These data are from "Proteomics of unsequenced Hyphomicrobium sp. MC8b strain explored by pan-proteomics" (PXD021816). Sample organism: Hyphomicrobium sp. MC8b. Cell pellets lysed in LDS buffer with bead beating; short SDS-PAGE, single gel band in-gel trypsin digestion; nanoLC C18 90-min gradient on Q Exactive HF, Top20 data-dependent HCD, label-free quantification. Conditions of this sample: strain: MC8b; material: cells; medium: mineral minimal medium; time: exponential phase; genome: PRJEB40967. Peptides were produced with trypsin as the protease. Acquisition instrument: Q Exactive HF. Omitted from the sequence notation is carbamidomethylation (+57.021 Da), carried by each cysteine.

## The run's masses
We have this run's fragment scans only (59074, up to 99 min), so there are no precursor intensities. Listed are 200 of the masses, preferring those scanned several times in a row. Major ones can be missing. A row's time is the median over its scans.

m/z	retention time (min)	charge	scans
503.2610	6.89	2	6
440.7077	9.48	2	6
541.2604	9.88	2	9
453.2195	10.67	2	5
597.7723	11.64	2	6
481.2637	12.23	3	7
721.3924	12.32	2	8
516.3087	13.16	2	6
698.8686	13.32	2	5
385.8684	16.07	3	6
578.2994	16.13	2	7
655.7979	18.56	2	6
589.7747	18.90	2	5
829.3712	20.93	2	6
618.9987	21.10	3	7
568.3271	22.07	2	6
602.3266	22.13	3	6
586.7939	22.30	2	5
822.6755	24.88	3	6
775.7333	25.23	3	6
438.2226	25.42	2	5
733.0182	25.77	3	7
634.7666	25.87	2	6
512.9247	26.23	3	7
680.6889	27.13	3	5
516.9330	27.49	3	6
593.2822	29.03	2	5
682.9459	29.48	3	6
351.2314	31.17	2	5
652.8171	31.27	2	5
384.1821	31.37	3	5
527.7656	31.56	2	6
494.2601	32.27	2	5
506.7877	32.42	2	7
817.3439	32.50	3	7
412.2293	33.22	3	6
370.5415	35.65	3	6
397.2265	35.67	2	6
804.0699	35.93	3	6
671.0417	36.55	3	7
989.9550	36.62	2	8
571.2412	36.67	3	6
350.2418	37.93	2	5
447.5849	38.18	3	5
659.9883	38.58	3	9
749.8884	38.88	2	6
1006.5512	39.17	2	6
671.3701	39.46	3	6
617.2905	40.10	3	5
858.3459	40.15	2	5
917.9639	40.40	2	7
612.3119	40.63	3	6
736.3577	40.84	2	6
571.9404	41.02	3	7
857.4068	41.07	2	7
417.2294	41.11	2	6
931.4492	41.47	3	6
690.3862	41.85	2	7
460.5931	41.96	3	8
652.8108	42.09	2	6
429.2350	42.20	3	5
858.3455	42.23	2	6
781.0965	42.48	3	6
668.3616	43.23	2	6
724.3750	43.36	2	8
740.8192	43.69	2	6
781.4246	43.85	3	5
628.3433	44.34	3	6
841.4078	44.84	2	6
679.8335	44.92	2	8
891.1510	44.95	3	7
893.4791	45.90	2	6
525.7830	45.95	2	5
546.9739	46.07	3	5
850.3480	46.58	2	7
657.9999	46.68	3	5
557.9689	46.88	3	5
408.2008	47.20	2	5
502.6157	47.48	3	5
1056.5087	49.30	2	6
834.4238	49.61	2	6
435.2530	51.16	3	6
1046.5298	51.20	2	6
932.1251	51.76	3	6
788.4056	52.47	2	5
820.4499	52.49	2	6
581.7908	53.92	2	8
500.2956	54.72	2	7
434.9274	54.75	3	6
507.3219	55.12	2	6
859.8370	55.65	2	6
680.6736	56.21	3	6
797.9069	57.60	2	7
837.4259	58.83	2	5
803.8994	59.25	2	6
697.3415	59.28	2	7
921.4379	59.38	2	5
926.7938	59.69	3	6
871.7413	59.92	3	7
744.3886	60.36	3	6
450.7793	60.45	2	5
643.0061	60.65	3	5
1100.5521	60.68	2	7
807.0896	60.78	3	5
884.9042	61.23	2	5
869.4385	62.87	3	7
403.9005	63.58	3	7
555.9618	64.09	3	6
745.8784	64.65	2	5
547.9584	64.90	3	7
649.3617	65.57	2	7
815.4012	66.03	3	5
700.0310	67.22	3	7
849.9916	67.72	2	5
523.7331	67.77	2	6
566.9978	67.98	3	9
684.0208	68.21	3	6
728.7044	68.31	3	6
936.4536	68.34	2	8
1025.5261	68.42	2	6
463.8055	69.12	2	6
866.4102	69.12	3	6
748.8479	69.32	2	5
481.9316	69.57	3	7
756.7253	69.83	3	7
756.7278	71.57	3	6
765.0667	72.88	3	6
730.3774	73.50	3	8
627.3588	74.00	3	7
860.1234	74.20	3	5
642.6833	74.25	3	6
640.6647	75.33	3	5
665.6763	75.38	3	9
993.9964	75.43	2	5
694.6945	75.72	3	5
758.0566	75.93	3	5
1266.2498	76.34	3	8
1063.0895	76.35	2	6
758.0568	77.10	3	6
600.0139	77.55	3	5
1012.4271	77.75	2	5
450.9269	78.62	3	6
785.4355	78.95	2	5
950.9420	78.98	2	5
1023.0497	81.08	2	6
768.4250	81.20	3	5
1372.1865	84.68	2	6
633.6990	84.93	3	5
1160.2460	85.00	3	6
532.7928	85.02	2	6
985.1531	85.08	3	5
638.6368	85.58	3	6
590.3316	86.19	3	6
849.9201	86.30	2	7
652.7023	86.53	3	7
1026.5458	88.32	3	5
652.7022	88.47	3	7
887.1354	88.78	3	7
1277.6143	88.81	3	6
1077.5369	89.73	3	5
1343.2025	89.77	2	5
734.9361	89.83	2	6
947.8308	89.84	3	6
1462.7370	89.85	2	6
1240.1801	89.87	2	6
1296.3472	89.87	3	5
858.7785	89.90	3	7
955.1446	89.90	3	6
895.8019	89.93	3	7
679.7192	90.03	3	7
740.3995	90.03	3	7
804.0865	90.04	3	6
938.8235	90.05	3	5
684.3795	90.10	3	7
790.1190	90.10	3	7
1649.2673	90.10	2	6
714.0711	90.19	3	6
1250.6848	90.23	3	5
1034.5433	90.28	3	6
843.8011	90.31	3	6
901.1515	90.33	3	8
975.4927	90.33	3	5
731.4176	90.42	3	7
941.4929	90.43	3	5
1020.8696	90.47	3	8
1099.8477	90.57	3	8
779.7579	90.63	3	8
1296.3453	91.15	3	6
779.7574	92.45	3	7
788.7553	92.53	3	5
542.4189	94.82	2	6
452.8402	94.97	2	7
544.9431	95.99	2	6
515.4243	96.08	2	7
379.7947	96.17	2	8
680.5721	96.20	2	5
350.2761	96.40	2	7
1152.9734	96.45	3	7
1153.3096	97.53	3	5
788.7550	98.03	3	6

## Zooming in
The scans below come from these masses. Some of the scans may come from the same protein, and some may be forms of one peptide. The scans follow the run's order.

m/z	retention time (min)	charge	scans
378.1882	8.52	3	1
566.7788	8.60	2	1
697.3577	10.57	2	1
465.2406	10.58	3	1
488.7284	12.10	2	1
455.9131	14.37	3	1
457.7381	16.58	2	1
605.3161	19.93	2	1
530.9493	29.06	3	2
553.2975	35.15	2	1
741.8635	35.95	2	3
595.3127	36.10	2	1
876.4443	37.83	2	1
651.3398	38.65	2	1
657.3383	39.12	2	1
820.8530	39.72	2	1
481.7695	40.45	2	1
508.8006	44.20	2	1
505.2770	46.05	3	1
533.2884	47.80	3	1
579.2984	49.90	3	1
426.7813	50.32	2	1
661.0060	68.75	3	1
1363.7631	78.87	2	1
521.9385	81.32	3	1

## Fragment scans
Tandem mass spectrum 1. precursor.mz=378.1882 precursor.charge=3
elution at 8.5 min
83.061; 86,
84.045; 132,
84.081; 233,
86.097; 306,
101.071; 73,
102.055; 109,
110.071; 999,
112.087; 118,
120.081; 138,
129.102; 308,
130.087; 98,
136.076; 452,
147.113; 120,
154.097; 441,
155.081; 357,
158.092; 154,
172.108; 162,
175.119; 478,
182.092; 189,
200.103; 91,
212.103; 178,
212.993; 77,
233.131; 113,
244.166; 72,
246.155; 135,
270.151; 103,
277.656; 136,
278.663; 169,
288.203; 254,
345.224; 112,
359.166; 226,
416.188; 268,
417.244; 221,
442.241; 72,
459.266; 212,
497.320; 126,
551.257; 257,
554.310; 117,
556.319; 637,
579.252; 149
Candidate sequences:
* RSDGYHELR: 0.99
Annotated peaks: 110.071 immonium H; 175.119 y1+; 136.076 immonium Y; 86.097 immonium L/I; 416.188 b4+; 551.257 a5+; 288.203 y2+; 359.166 b3+; 417.244 y3+; 158.092 y1-NH3+; 579.252 b5+; 277.656 y4++; 84.045 immonium E-H2O; 112.087 immonium R-NH3; 554.310 y4+; 102.055 immonium E

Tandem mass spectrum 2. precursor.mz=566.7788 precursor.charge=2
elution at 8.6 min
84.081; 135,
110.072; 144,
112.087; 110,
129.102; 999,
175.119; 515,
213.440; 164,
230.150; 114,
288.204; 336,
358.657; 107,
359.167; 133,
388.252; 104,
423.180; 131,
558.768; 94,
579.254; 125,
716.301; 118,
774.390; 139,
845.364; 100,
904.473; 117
Same neutral mass as scan 1, in a different charge state and at about the same time. Recurring here: that scan's b3+, b5+, y1+ and y2+.
Candidate sequences:
* RSDGYHELR: 0.99
Annotated peaks: 175.119 y1+; 288.204 y2+; 110.072 immonium H; 774.390 y6+; 359.167 b3+; 423.180 b7++; 579.254 b5+; 716.301 b6+; 112.087 immonium R-NH3; 358.657 b6++; 845.364 b7+

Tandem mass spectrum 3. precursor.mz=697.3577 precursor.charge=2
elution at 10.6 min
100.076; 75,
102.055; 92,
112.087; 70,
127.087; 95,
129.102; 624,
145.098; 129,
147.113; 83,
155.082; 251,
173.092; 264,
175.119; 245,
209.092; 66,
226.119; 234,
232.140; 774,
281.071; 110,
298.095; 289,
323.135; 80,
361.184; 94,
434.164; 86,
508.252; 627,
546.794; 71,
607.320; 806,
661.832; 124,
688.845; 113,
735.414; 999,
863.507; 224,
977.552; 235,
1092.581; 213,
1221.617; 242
Candidate sequences:
* ATEDNKKVFEGR: 0.99
Annotated peaks: 735.414 y6+; 607.320 y5+; 232.140 y2+; 508.252 y4+; 173.092 b2+; 155.082 b2-H2O+; 175.119 y1+; 1221.617 y10+; 977.552 y8+; 863.507 y7+; 1092.581 y9+; 145.098 a2+; 661.832 y11++; 688.845 parent-NH3++; 361.184 y3+; 102.055 immonium E; 546.794 y9++; 112.087 immonium R-NH3

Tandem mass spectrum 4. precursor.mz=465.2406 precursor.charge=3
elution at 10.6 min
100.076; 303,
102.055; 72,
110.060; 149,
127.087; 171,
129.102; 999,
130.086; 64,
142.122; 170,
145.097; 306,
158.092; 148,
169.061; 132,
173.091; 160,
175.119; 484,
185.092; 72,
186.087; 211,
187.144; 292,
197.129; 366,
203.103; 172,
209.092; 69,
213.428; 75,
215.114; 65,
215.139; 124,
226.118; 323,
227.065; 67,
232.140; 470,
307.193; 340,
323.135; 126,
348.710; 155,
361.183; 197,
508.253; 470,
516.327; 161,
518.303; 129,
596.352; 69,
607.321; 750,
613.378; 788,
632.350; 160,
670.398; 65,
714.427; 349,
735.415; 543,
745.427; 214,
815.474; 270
Same neutral mass as scan 3, in a different charge state and at about the same time. Shared peaks include scan 3's b2+, y1+, y2+, y3+, y4+, y5+ and y6+.
Candidate sequences:
* ATEDNKKVFEGR: 0.99
Annotated peaks: 607.321 y5+; 735.415 y6+; 175.119 y1+; 232.140 y2+; 508.253 y4+; 145.097 a2+; 361.183 y3+; 173.091 b2+; 158.092 y1-NH3+; 102.055 immonium E; 215.114 y2-NH3+

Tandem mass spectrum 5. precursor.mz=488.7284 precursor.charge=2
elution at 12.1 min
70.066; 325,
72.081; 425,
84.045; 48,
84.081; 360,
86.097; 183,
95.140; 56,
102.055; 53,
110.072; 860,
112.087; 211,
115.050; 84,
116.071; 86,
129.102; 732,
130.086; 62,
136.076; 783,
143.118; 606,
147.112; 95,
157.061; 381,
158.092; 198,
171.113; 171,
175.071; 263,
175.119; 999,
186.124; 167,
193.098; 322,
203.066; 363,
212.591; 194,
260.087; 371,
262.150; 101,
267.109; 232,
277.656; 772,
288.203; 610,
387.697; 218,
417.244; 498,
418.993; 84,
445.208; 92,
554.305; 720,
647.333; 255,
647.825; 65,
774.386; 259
Compared with scan 1, this peptide measures about 156.10 Da lighter. Recurring here: that scan's y1+, y2+, y3+, y4+ and y4++. Moved by the same mass: scan 1's b3+ to 203.066 (b2+ here), b4+ to 260.087 (b3+ here).
Candidate sequences:
* SDGYHELR: 0.99
Annotated peaks: 175.119 y1+; 110.072 immonium H; 136.076 immonium Y; 277.656 y4++; 554.305 y4+; 288.203 y2+; 417.244 y3+; 260.087 b3+; 203.066 b2+; 175.071 a2+; 774.386 y6+; 267.109 int(HE); 387.697 y6++; 112.087 immonium R-NH3; 158.092 y1-NH3+; 86.097 immonium L/I; 445.208 y7++; 102.055 immonium E; 84.045 immonium E-H2O

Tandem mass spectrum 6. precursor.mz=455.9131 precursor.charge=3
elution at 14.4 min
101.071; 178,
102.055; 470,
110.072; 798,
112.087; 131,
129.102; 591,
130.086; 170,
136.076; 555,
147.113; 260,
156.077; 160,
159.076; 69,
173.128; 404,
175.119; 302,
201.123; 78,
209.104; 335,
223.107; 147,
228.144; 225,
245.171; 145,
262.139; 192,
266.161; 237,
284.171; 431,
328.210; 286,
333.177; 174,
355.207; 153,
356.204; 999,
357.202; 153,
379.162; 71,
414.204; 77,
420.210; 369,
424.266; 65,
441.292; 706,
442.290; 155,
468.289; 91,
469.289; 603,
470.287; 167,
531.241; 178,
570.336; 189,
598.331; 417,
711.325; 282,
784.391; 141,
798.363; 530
Candidate sequences:
* RAQLEADNLAHK: 0.99
Annotated peaks: 356.204 b3+; 110.072 immonium H; 441.292 a4+; 469.289 b4+; 129.102 y1-H2O+; 102.055 immonium E; 284.171 y2+; 598.331 b5+; 328.210 a3+; 147.113 y1+; 266.161 y2-H2O+; 228.144 b2+; 570.336 a5+; 101.071 immonium Q; 130.086 y1-NH3+; 355.207 y3+; 784.391 b7+; 112.087 immonium R-NH3; 468.289 y4+

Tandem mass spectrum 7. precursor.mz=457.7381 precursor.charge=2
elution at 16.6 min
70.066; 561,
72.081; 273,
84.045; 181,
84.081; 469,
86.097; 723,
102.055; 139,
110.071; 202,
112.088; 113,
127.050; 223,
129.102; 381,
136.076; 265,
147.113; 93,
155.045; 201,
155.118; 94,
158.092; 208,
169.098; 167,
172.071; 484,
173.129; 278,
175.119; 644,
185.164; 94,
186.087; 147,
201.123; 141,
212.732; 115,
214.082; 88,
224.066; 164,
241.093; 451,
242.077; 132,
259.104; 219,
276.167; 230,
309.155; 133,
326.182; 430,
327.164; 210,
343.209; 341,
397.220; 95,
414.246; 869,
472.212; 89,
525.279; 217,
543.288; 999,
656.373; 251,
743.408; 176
Candidate sequences:
* GNSLEAPAR: 0.99
Annotated peaks: 543.288 y5+; 414.246 y4+; 86.097 immonium L/I; 175.119 y1+; 70.066 immonium P; 172.071 b2+; 241.093 b3-H2O+; 326.182 y3-NH3+; 343.209 y3+; 173.129 int(SL-CO); 656.373 y6+; 259.104 b3+; 525.279 y5-H2O+; 158.092 y1-NH3+; 155.045 b2-NH3+; 84.045 immonium E-H2O; 743.408 y7+; 169.098 int(AP); 201.123 int(SL); 102.055 immonium E; 242.077 b3-NH3+; 112.088 immonium R-NH3; 397.220 y4-NH3+

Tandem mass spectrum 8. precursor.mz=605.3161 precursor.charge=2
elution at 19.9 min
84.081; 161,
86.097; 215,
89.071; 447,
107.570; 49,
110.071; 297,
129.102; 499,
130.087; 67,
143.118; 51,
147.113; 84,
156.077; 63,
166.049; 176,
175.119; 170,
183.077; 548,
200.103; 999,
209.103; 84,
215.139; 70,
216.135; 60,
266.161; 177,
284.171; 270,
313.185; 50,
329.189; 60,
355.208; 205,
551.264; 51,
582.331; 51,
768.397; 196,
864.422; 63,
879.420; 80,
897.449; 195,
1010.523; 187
Relative to scan 6, this peptide measures about 156.10 Da lighter. Shared peaks include that scan's y1+, y2+ and y3+. Shifted by that mass: that scan's b3+ to 200.103 (b2+ here), b4+ to 313.185 (b3+ here).
Candidate sequences:
* AQLEADNLAHK: 0.99
Annotated peaks: 200.103 b2+; 183.077 b2-NH3+; 129.102 y1-H2O+; 110.071 immonium H; 284.171 y2+; 86.097 immonium L/I; 355.208 y3+; 768.397 y7+; 897.449 y8+; 1010.523 y9+; 266.161 y2-H2O+; 84.081 immonium K-NH3; 209.103 int(AH); 147.113 y1+; 879.420 y8-H2O+; 130.087 y1-NH3+; 582.331 y5+; 313.185 b3+

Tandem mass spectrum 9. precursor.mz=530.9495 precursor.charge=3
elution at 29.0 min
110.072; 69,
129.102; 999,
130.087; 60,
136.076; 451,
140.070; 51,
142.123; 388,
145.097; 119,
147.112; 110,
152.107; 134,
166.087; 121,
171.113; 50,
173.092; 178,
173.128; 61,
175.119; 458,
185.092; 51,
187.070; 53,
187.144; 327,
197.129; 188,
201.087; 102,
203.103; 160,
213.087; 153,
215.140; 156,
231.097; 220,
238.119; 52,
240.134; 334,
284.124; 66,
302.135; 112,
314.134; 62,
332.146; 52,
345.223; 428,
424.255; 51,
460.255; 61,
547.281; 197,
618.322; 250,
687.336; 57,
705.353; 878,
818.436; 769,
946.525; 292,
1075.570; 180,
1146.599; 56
Candidate sequences:
* ITETAEKLSASDAVR: 0.99
Annotated peaks: 705.353 y7+; 818.436 y8+; 175.119 y1+; 345.223 y3+; 187.144 a2+; 946.525 y9+; 618.322 y6+; 231.097 int(TE); 547.281 y5+; 197.129 b2-H2O+; 1075.570 y10+; 173.092 int(TA); 203.103 int(TE-CO); 215.140 b2+; 213.087 int(TE-H2O); 145.097 int(TA-CO); 302.135 int(ETA); 201.087 int(AE); 284.124 int(ETA-H2O); 314.134 int(TET-H2O); 460.255 y4+; 687.336 y7-H2O+; 1146.599 y11+; 187.070 int(DA); 332.146 int(TET); 171.113 int(AV)

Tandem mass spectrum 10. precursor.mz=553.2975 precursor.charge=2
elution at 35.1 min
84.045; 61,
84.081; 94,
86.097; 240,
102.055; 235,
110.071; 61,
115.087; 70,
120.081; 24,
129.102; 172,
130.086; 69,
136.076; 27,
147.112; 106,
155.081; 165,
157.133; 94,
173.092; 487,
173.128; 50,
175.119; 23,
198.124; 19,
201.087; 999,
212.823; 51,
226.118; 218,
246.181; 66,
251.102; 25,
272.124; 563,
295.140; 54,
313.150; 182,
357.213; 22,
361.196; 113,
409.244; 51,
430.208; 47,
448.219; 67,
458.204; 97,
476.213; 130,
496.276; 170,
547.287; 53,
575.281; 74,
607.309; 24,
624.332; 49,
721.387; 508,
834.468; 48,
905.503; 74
Candidate sequences:
* AEALPQSYVK: 0.99
Annotated peaks: 201.087 b2+; 272.124 b3+; 721.387 y6+; 173.092 a2+; 86.097 immonium L/I; 102.055 immonium E; 226.118 int(PQ); 313.150 int(PQS); 129.102 y1-H2O+; 496.276 y4+; 476.213 int(PQSY); 361.196 y6++; 147.112 y1+; 84.081 immonium K-NH3; 575.281 int(PQSYV); 905.503 y8+; 130.086 y1-NH3+; 246.181 y2+; 84.045 immonium E-H2O; 295.140 int(PQS-H2O); 409.244 y3+; 624.332 y5+; 834.468 y7+; 136.076 immonium Y; 251.102 int(SY); 607.309 y5-NH3+; 198.124 int(PQ-CO)

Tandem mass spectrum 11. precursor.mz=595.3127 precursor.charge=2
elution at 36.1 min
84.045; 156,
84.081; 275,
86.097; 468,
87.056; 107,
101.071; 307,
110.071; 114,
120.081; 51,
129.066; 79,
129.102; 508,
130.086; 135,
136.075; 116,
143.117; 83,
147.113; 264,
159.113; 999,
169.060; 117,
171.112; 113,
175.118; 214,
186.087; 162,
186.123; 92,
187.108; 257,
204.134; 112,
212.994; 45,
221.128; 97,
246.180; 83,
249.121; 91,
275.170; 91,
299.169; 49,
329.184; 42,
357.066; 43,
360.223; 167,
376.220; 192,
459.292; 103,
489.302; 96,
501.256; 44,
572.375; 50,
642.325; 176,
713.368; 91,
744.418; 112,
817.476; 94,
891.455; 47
Candidate sequences:
* LGQM(+15.99)GDIVNVK: 0.90
Annotated peaks: 129.102 y1-H2O+; 86.097 immonium L/I; 101.071 immonium Q; 84.081 immonium K-NH3; 147.113 y1+; 360.223 y3+; 84.045 immonium Q-NH3; 130.086 y1-NH3+; 171.112 b2+; 744.418 y7+; 87.056 immonium N; 459.292 y4+; 143.117 a2+; 246.180 y2+; 572.375 y5+; 299.169 b3+; 891.455 y8+; 501.256 y9-H2O++

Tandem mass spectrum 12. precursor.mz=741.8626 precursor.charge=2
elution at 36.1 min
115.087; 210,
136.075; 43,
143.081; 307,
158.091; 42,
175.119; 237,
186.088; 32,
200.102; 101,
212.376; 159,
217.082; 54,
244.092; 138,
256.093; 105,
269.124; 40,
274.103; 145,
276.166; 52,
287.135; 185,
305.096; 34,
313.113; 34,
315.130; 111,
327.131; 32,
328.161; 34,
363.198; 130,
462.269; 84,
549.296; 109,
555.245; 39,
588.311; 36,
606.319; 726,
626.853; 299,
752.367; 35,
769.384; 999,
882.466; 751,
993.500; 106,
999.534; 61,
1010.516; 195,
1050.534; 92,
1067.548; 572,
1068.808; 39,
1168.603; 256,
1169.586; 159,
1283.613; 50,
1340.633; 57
Candidate sequences:
* AAGDTGQLYGSVSTR: 0.99
Annotated peaks: 769.384 y7+; 882.466 y8+; 606.319 y6+; 1067.548 y10+; 143.081 b2+; 1168.603 y11+; 175.119 y1+; 115.087 a2+; 1010.516 y9+; 287.135 a4+; 274.103 int(GDT); 244.092 int(AGD); 363.198 y3+; 315.130 b4+; 549.296 y5+; 993.500 y9-NH3+; 256.093 int(GDT-H2O); 200.102 b3+; 462.269 y4+; 1340.633 y13+; 217.082 int(DT); 276.166 y2+; 1283.613 y12+; 136.075 immonium Y; 158.091 y1-NH3+; 588.311 y6-H2O+; 186.088 int(GQ)

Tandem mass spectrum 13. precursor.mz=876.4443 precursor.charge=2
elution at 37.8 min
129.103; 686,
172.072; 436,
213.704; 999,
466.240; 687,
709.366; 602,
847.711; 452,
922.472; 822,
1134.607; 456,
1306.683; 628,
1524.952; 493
Compared with scan 11, the neutral mass is about 562.26 Da heavier. Shifted by that mass: scan 11's y1+ to 709.366 (y6+ here), y3+ to 922.472 (y8+ here), y7+ to 1306.683 (y12+ here).
Candidate sequences:
* LGQM(+15.99)GDIVNVKDGYAR: 0.90
Annotated peaks: 922.472 y8+; 466.240 y4+; 1306.683 y12+; 709.366 y6+; 1134.607 y10+

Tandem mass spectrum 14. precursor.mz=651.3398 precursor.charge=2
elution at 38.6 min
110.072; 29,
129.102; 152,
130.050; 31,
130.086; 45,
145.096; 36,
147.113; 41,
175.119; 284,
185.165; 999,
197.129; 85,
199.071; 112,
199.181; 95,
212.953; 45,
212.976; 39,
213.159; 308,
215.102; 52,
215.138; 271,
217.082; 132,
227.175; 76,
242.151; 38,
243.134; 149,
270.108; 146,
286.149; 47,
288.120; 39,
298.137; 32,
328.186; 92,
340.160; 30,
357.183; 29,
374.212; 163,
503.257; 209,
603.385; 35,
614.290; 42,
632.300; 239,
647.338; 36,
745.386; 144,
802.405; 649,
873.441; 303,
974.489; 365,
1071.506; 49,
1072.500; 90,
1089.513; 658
Candidate sequences:
* LVDTAGLEEAQR: 0.99
Annotated peaks: 185.165 a2+; 1089.513 y10+; 802.405 y7+; 974.489 y9+; 213.159 b2+; 873.441 y8+; 175.119 y1+; 215.138 int(LE-CO); 632.300 y5+; 503.257 y4+; 374.212 y3+; 243.134 int(LE); 270.108 int(DTA-H2O); 745.386 y6+; 217.082 int(DT); 199.071 int(DT-H2O); 328.186 b3+; 215.102 int(VD); 1071.506 y10-H2O+; 286.149 y2-NH3+; 614.290 y5-H2O+; 288.120 int(DTA); 242.151 int(AGL); 357.183 y3-NH3+

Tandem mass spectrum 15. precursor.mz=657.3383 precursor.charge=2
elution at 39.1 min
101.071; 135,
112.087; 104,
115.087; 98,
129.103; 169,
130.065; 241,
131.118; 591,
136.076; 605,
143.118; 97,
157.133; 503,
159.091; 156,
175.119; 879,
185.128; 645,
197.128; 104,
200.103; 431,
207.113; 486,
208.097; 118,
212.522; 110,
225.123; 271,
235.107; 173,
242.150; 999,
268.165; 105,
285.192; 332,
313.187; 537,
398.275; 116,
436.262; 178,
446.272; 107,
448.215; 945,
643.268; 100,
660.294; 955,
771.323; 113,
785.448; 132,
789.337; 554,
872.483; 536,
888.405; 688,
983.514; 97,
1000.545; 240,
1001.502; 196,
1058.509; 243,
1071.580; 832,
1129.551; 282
Candidate sequences:
* IAAGLVEPDSGER: 0.99
Annotated peaks: 242.150 int(AGL); 660.294 y6+; 448.215 y4+; 175.119 y1+; 888.405 y8+; 185.128 b2+; 789.337 y7+; 313.187 b4+; 157.133 a2+; 200.103 int(AAG); 285.192 a4+; 1129.551 y11+; 1058.509 y10+; 771.323 y7-H2O+; 112.087 immonium R-NH3; 643.268 y6-NH3+

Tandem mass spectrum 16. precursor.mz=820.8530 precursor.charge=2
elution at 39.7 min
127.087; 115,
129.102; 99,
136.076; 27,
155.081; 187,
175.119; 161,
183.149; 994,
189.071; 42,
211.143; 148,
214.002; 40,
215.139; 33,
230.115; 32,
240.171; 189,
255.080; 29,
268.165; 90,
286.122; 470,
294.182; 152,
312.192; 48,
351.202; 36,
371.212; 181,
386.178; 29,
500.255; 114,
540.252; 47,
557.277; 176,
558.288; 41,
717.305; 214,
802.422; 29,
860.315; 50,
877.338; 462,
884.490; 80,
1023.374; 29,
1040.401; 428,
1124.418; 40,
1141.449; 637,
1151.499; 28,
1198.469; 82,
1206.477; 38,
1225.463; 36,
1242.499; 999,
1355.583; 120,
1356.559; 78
Candidate sequences:
* MGPITTYCCGPNNR: 0.99
Annotated peaks: 1242.499 y10+; 183.149 int(PI-CO); 1141.449 b10+; 286.122 b3+; 877.338 y7+; 1040.401 y8+; 717.305 y6+; 155.081 int(GP); 557.277 y5+; 175.119 y1+; 294.182 int(PIT-H2O); 211.143 int(PI); 1355.583 y11+; 127.087 int(GP-CO); 500.255 b5+; 268.165 int(GPI); 860.315 y7-NH3+; 312.192 int(PIT); 540.252 y5-NH3+; 189.071 b2+; 1124.418 y9-NH3+; 1225.463 y10-NH3+; 215.139 int(IT); 386.178 y3-NH3+; 1023.374 y8-NH3+; 136.076 immonium Y

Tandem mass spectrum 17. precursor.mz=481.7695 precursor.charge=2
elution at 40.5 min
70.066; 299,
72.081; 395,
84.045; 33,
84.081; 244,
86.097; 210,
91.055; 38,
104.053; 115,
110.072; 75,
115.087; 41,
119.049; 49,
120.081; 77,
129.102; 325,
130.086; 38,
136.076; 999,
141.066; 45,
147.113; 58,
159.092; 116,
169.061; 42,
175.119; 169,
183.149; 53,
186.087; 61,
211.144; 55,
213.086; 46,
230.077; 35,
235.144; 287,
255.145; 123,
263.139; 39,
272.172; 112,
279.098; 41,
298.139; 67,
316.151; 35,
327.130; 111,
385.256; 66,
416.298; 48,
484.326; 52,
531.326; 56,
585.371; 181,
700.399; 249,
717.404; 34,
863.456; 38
Candidate sequences:
* VYDTVIPR: 0.99
Annotated peaks: 136.076 immonium Y; 72.081 immonium V; 70.066 immonium P; 235.144 a2+; 700.399 y6+; 86.097 immonium L/I; 585.371 y5+; 175.119 y1+; 255.145 y2-NH3+; 272.172 y2+; 298.139 int(DTV-H2O); 385.256 y3+; 211.144 int(IP); 183.149 int(IP-CO); 484.326 y4+; 279.098 int(YD); 263.139 b2+; 863.456 y7+; 316.151 int(DTV)

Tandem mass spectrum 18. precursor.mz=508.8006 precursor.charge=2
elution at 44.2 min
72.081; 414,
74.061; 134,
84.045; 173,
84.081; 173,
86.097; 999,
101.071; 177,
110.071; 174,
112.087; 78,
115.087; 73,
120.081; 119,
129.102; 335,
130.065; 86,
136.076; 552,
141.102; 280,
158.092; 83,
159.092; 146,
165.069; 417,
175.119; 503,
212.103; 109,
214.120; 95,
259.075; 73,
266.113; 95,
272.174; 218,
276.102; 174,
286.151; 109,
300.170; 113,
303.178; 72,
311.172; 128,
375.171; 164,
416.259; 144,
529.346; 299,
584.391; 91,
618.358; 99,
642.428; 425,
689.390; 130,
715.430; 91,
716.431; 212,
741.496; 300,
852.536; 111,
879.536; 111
Candidate sequences:
* M(+15.99)QVILLQR: 0.99
Annotated peaks: 86.097 immonium L/I; 175.119 y1+; 642.428 y5+; 72.081 immonium V; 741.496 y6+; 529.346 y4+; 101.071 immonium Q; 276.102 b2+; 84.045 immonium Q-NH3; 375.171 b3+; 416.259 y3+; 311.172 b3-CH4SO+; 852.536 y7-NH3+; 286.151 y2-NH3+; 212.103 b2-CH4SO+; 158.092 y1-NH3+; 112.087 immonium R-NH3; 259.075 b2-NH3+; 303.178 y2+

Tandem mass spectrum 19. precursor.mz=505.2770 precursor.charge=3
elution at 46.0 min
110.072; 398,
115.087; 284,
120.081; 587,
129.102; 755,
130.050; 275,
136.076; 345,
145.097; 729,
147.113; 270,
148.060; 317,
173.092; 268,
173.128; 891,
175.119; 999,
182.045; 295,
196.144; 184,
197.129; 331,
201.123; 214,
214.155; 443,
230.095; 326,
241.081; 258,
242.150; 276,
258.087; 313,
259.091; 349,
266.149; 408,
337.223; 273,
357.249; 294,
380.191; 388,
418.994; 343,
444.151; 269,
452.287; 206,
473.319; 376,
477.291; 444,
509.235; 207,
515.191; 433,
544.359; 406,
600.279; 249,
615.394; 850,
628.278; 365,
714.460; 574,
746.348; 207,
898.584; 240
Candidate sequences:
* TGPCAEAIVAAGLKR: 0.90
Annotated peaks: 175.119 y1+; 615.394 y6+; 714.460 y7+; 544.359 y5+; 473.319 y4+; 242.150 int(VAA); 898.584 y9+

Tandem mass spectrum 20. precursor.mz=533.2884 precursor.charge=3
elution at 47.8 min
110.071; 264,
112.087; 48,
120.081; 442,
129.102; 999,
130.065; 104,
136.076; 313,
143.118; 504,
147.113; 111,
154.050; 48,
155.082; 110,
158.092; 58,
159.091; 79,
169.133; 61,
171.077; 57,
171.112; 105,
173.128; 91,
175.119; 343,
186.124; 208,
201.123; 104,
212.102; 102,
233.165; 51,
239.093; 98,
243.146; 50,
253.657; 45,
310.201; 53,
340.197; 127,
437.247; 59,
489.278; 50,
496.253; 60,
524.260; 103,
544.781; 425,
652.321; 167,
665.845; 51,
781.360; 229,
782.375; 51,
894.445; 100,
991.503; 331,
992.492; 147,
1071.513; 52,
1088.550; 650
Candidate sequences:
* AVPGGKPPLEQWYR: 0.99
Annotated peaks: 1088.550 y8+; 143.118 a2+; 544.781 y8++; 175.119 y1+; 991.503 y7+; 136.076 immonium Y; 781.360 y5+; 186.124 int(GK); 652.321 y4+; 340.197 int(PGGK); 155.082 int(PG); 171.112 b2+; 524.260 y3+; 212.102 int(PGG); 894.445 y6+; 159.091 immonium W; 496.253 y7++; 437.247 int(PGGKP); 158.092 y1-NH3+; 1071.513 y8-NH3+; 665.845 y11++; 243.146 int(GGK); 112.087 immonium R-NH3

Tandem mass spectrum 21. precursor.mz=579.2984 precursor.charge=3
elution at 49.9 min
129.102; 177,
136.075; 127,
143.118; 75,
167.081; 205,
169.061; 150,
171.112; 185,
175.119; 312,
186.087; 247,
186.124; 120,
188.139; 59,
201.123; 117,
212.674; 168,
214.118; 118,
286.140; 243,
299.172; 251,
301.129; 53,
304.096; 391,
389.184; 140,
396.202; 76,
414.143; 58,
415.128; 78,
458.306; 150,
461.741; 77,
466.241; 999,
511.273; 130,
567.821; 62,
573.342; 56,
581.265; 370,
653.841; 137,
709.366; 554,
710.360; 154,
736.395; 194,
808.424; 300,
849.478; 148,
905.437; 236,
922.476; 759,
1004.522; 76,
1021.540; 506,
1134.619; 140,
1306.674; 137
Compared with scan 13, the neutral mass is about 16.00 Da lighter. Recurring here: that scan's y4+, y6+, y8+, y10+ and y12+.
Candidate sequences:
* LGQMGDIVNVKDGYAR: 0.99
Annotated peaks: 466.241 y4+; 922.476 y8+; 709.366 y6+; 1021.540 y9+; 304.096 int(MGD); 581.265 y5+; 175.119 y1+; 808.424 y7+; 299.172 b3+; 186.087 int(GQ); 286.140 int(GDI); 905.437 y8-NH3+; 171.112 b2+; 710.360 y13-H2O++; 1134.619 y10+; 653.841 y12++; 1306.674 y12+; 511.273 y9++; 136.075 immonium Y; 186.124 int(VN-CO); 214.118 int(VN); 461.741 y8++; 396.202 y7-NH3++; 1004.522 y9-NH3+; 143.118 a2+; 567.821 y10++

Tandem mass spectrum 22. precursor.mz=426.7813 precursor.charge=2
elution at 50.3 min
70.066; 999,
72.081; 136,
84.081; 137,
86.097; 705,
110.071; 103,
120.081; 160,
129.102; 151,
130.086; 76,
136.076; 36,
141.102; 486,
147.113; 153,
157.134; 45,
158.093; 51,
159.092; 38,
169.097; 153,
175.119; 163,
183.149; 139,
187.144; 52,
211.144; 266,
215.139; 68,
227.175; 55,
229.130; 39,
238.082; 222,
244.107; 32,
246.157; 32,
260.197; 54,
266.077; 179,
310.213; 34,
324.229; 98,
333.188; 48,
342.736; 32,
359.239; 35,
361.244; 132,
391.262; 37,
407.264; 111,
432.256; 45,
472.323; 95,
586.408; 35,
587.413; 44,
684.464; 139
Candidate sequences:
* APPLITLK: 0.45
* APPLLTLK: 0.45
Annotated peaks (first sequence): 70.066 immonium P; 86.097 immonium L/I; 141.102 a2+; 211.144 int(PL); 169.097 b2+; 147.113 y1+; 129.102 y1-H2O+; 183.149 int(PL-CO); 684.464 y6+; 84.081 immonium K-NH3; 361.244 y3+; 324.229 int(PLI); 130.086 y1-NH3+; 215.139 int(IT); 227.175 int(LI); 260.197 y2+; 187.144 int(IT-CO); 587.413 y5+; 391.262 y7++; 342.736 y6++

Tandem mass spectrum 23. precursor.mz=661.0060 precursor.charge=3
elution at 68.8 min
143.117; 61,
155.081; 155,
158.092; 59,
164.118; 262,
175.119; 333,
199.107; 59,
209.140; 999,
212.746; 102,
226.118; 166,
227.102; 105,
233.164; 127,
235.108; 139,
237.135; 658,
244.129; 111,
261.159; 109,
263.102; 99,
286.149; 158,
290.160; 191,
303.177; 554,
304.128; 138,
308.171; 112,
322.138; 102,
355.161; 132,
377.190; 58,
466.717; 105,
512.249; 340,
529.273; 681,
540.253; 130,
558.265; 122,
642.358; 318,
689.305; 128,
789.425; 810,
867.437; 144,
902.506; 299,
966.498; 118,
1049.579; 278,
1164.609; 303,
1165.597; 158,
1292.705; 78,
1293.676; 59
Candidate sequences:
* HVASYMKDFLFLPEQR: 0.99
Annotated peaks: 209.140 a2+; 789.425 y6+; 529.273 y4+; 237.135 b2+; 303.177 y2+; 512.249 y4-NH3+; 175.119 y1+; 642.358 y5+; 1164.609 y9+; 902.506 y7+; 1049.579 y8+; 290.160 b3-H2O+; 286.149 y2-NH3+; 235.108 int(DF-CO); 304.128 int(ASY-H2O); 355.161 int(PEQ); 540.253 b9++; 689.305 b6+; 233.164 int(FL-CO); 558.265 b5+; 308.171 b3+; 244.129 int(KD); 261.159 int(FL); 466.717 b8++; 227.102 int(PE); 322.138 int(ASY); 263.102 int(DF); 1292.705 y10+; 158.092 y1-NH3+; 199.107 int(PE-CO); 377.190 b4-H2O+

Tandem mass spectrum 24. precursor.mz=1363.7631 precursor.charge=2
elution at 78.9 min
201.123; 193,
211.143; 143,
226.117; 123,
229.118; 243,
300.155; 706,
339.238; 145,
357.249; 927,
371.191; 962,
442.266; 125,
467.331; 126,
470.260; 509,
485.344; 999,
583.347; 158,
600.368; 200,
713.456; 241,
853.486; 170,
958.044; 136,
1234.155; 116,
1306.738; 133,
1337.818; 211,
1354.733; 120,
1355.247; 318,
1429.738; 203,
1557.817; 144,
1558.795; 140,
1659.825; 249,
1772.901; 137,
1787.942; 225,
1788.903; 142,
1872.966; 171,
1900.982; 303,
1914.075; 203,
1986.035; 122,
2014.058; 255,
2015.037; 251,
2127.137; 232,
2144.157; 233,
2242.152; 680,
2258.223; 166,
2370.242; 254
Candidate sequences: unknown

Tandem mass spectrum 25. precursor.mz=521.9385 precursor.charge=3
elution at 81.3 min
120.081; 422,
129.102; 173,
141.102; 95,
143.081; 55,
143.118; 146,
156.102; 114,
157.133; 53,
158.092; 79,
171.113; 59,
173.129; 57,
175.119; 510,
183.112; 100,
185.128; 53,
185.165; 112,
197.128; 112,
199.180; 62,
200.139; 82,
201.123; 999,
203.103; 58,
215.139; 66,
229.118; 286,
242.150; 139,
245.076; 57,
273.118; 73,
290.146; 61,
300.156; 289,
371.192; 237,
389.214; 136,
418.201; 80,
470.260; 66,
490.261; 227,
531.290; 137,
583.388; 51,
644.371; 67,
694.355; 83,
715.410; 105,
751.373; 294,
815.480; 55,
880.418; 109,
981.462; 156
Candidate sequences:
* DIAAVITEGGFTVDR: 0.99
Annotated peaks: 201.123 a2+; 175.119 y1+; 120.081 immonium F; 751.373 y7+; 300.156 b3+; 229.118 b2+; 371.192 b4+; 490.261 y4+; 981.462 y9+; 143.118 int(AV-CO); 242.150 int(AAV); 389.214 y3+; 197.128 int(IT-H2O); 880.418 y8+; 694.355 y6+; 158.092 y1-NH3+; 273.118 y2-NH3+; 215.139 int(IT); 470.260 b5+; 290.146 y2+; 171.113 int(AV); 143.081 int(AA); 185.128 int(IA); 157.133 int(IA-CO)

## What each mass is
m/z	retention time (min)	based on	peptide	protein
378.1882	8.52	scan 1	RSDGYHELR	ispE
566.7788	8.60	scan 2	RSDGYHELR	ispE
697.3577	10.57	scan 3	ATEDNKKVFEGR	a variant or close relative of rplI
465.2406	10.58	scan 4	ATEDNKKVFEGR	a variant or close relative of rplI
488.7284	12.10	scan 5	SDGYHELR	ispE
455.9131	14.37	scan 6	RAQLEADNLAHK	rplI
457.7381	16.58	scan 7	GNSLEAPAR	ispE
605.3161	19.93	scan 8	AQLEADNLAHK	rplI
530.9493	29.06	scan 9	ITETAEKLSASDAVR	der
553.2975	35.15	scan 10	AEALPQSYVK	der
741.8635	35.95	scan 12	AAGDTGQLYGSVSTR	rplI
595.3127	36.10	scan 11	LGQM(+15.99)GDIVNVK	rplI
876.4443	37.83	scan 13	LGQM(+15.99)GDIVNVKDGYAR	rplI
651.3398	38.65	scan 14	LVDTAGLEEAQR	der
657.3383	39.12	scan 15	IAAGLVEPDSGER	a variant or close relative of uup
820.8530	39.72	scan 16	MGPITTYCCGPNNR	PQQ-dependent dehydrogenase, methanol/ethanol family (A0A1I7NKL7)
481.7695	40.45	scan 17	VYDTVIPR	Chromosome partitioning protein ParA (A0A1I7NSE4)
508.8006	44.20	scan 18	M(+15.99)QVILLQR	rplI
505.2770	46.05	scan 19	TGPCAEAIVAAGLKR	-
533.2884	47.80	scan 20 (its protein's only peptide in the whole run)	AVPGGKPPLEQWYR	tRNA delta(2)-isopentenylpyrophosphate transferase (N0BBZ2) (rests on one peptide)
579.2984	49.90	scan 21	LGQMGDIVNVKDGYAR	rplI
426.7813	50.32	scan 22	APPLITLK (I or L uncertain)	uup
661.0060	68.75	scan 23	HVASYMKDFLFLPEQR	uup
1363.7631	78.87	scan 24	not assigned	-
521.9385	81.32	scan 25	DIAAVITEGGFTVDR	rplI

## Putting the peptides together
- Scans 1, 2, 5 and 7: 3 peptides of 4-diphosphocytidyl-2-C-methyl-D-erythritol kinase (ispE, A0A1I7NQE9, Hyphomicrobium facile). These scans cover residues 22-30 and 218-226 of its 289 residues.
- Scans 3, 4, 6, 8, 11, 12, 13, 18, 21 and 25: 8 peptides of Large ribosomal subunit protein bL9 (rplI, A0A1I7NWD2, Hyphomicrobium facile) or of its close relatives.
- Scans 9, 10 and 14: 3 peptides of GTPase Der (der, A0A1I7NJ98, Hyphomicrobium facile). These scans cover residues 81-92, 286-300 and 449-458 of its 491 residues.
- Scans 15, 22 and 23: 3 peptides of ATP-binding protein Uup (uup, N0BER3, Hyphomicrobium denitrificans) or of its close relatives.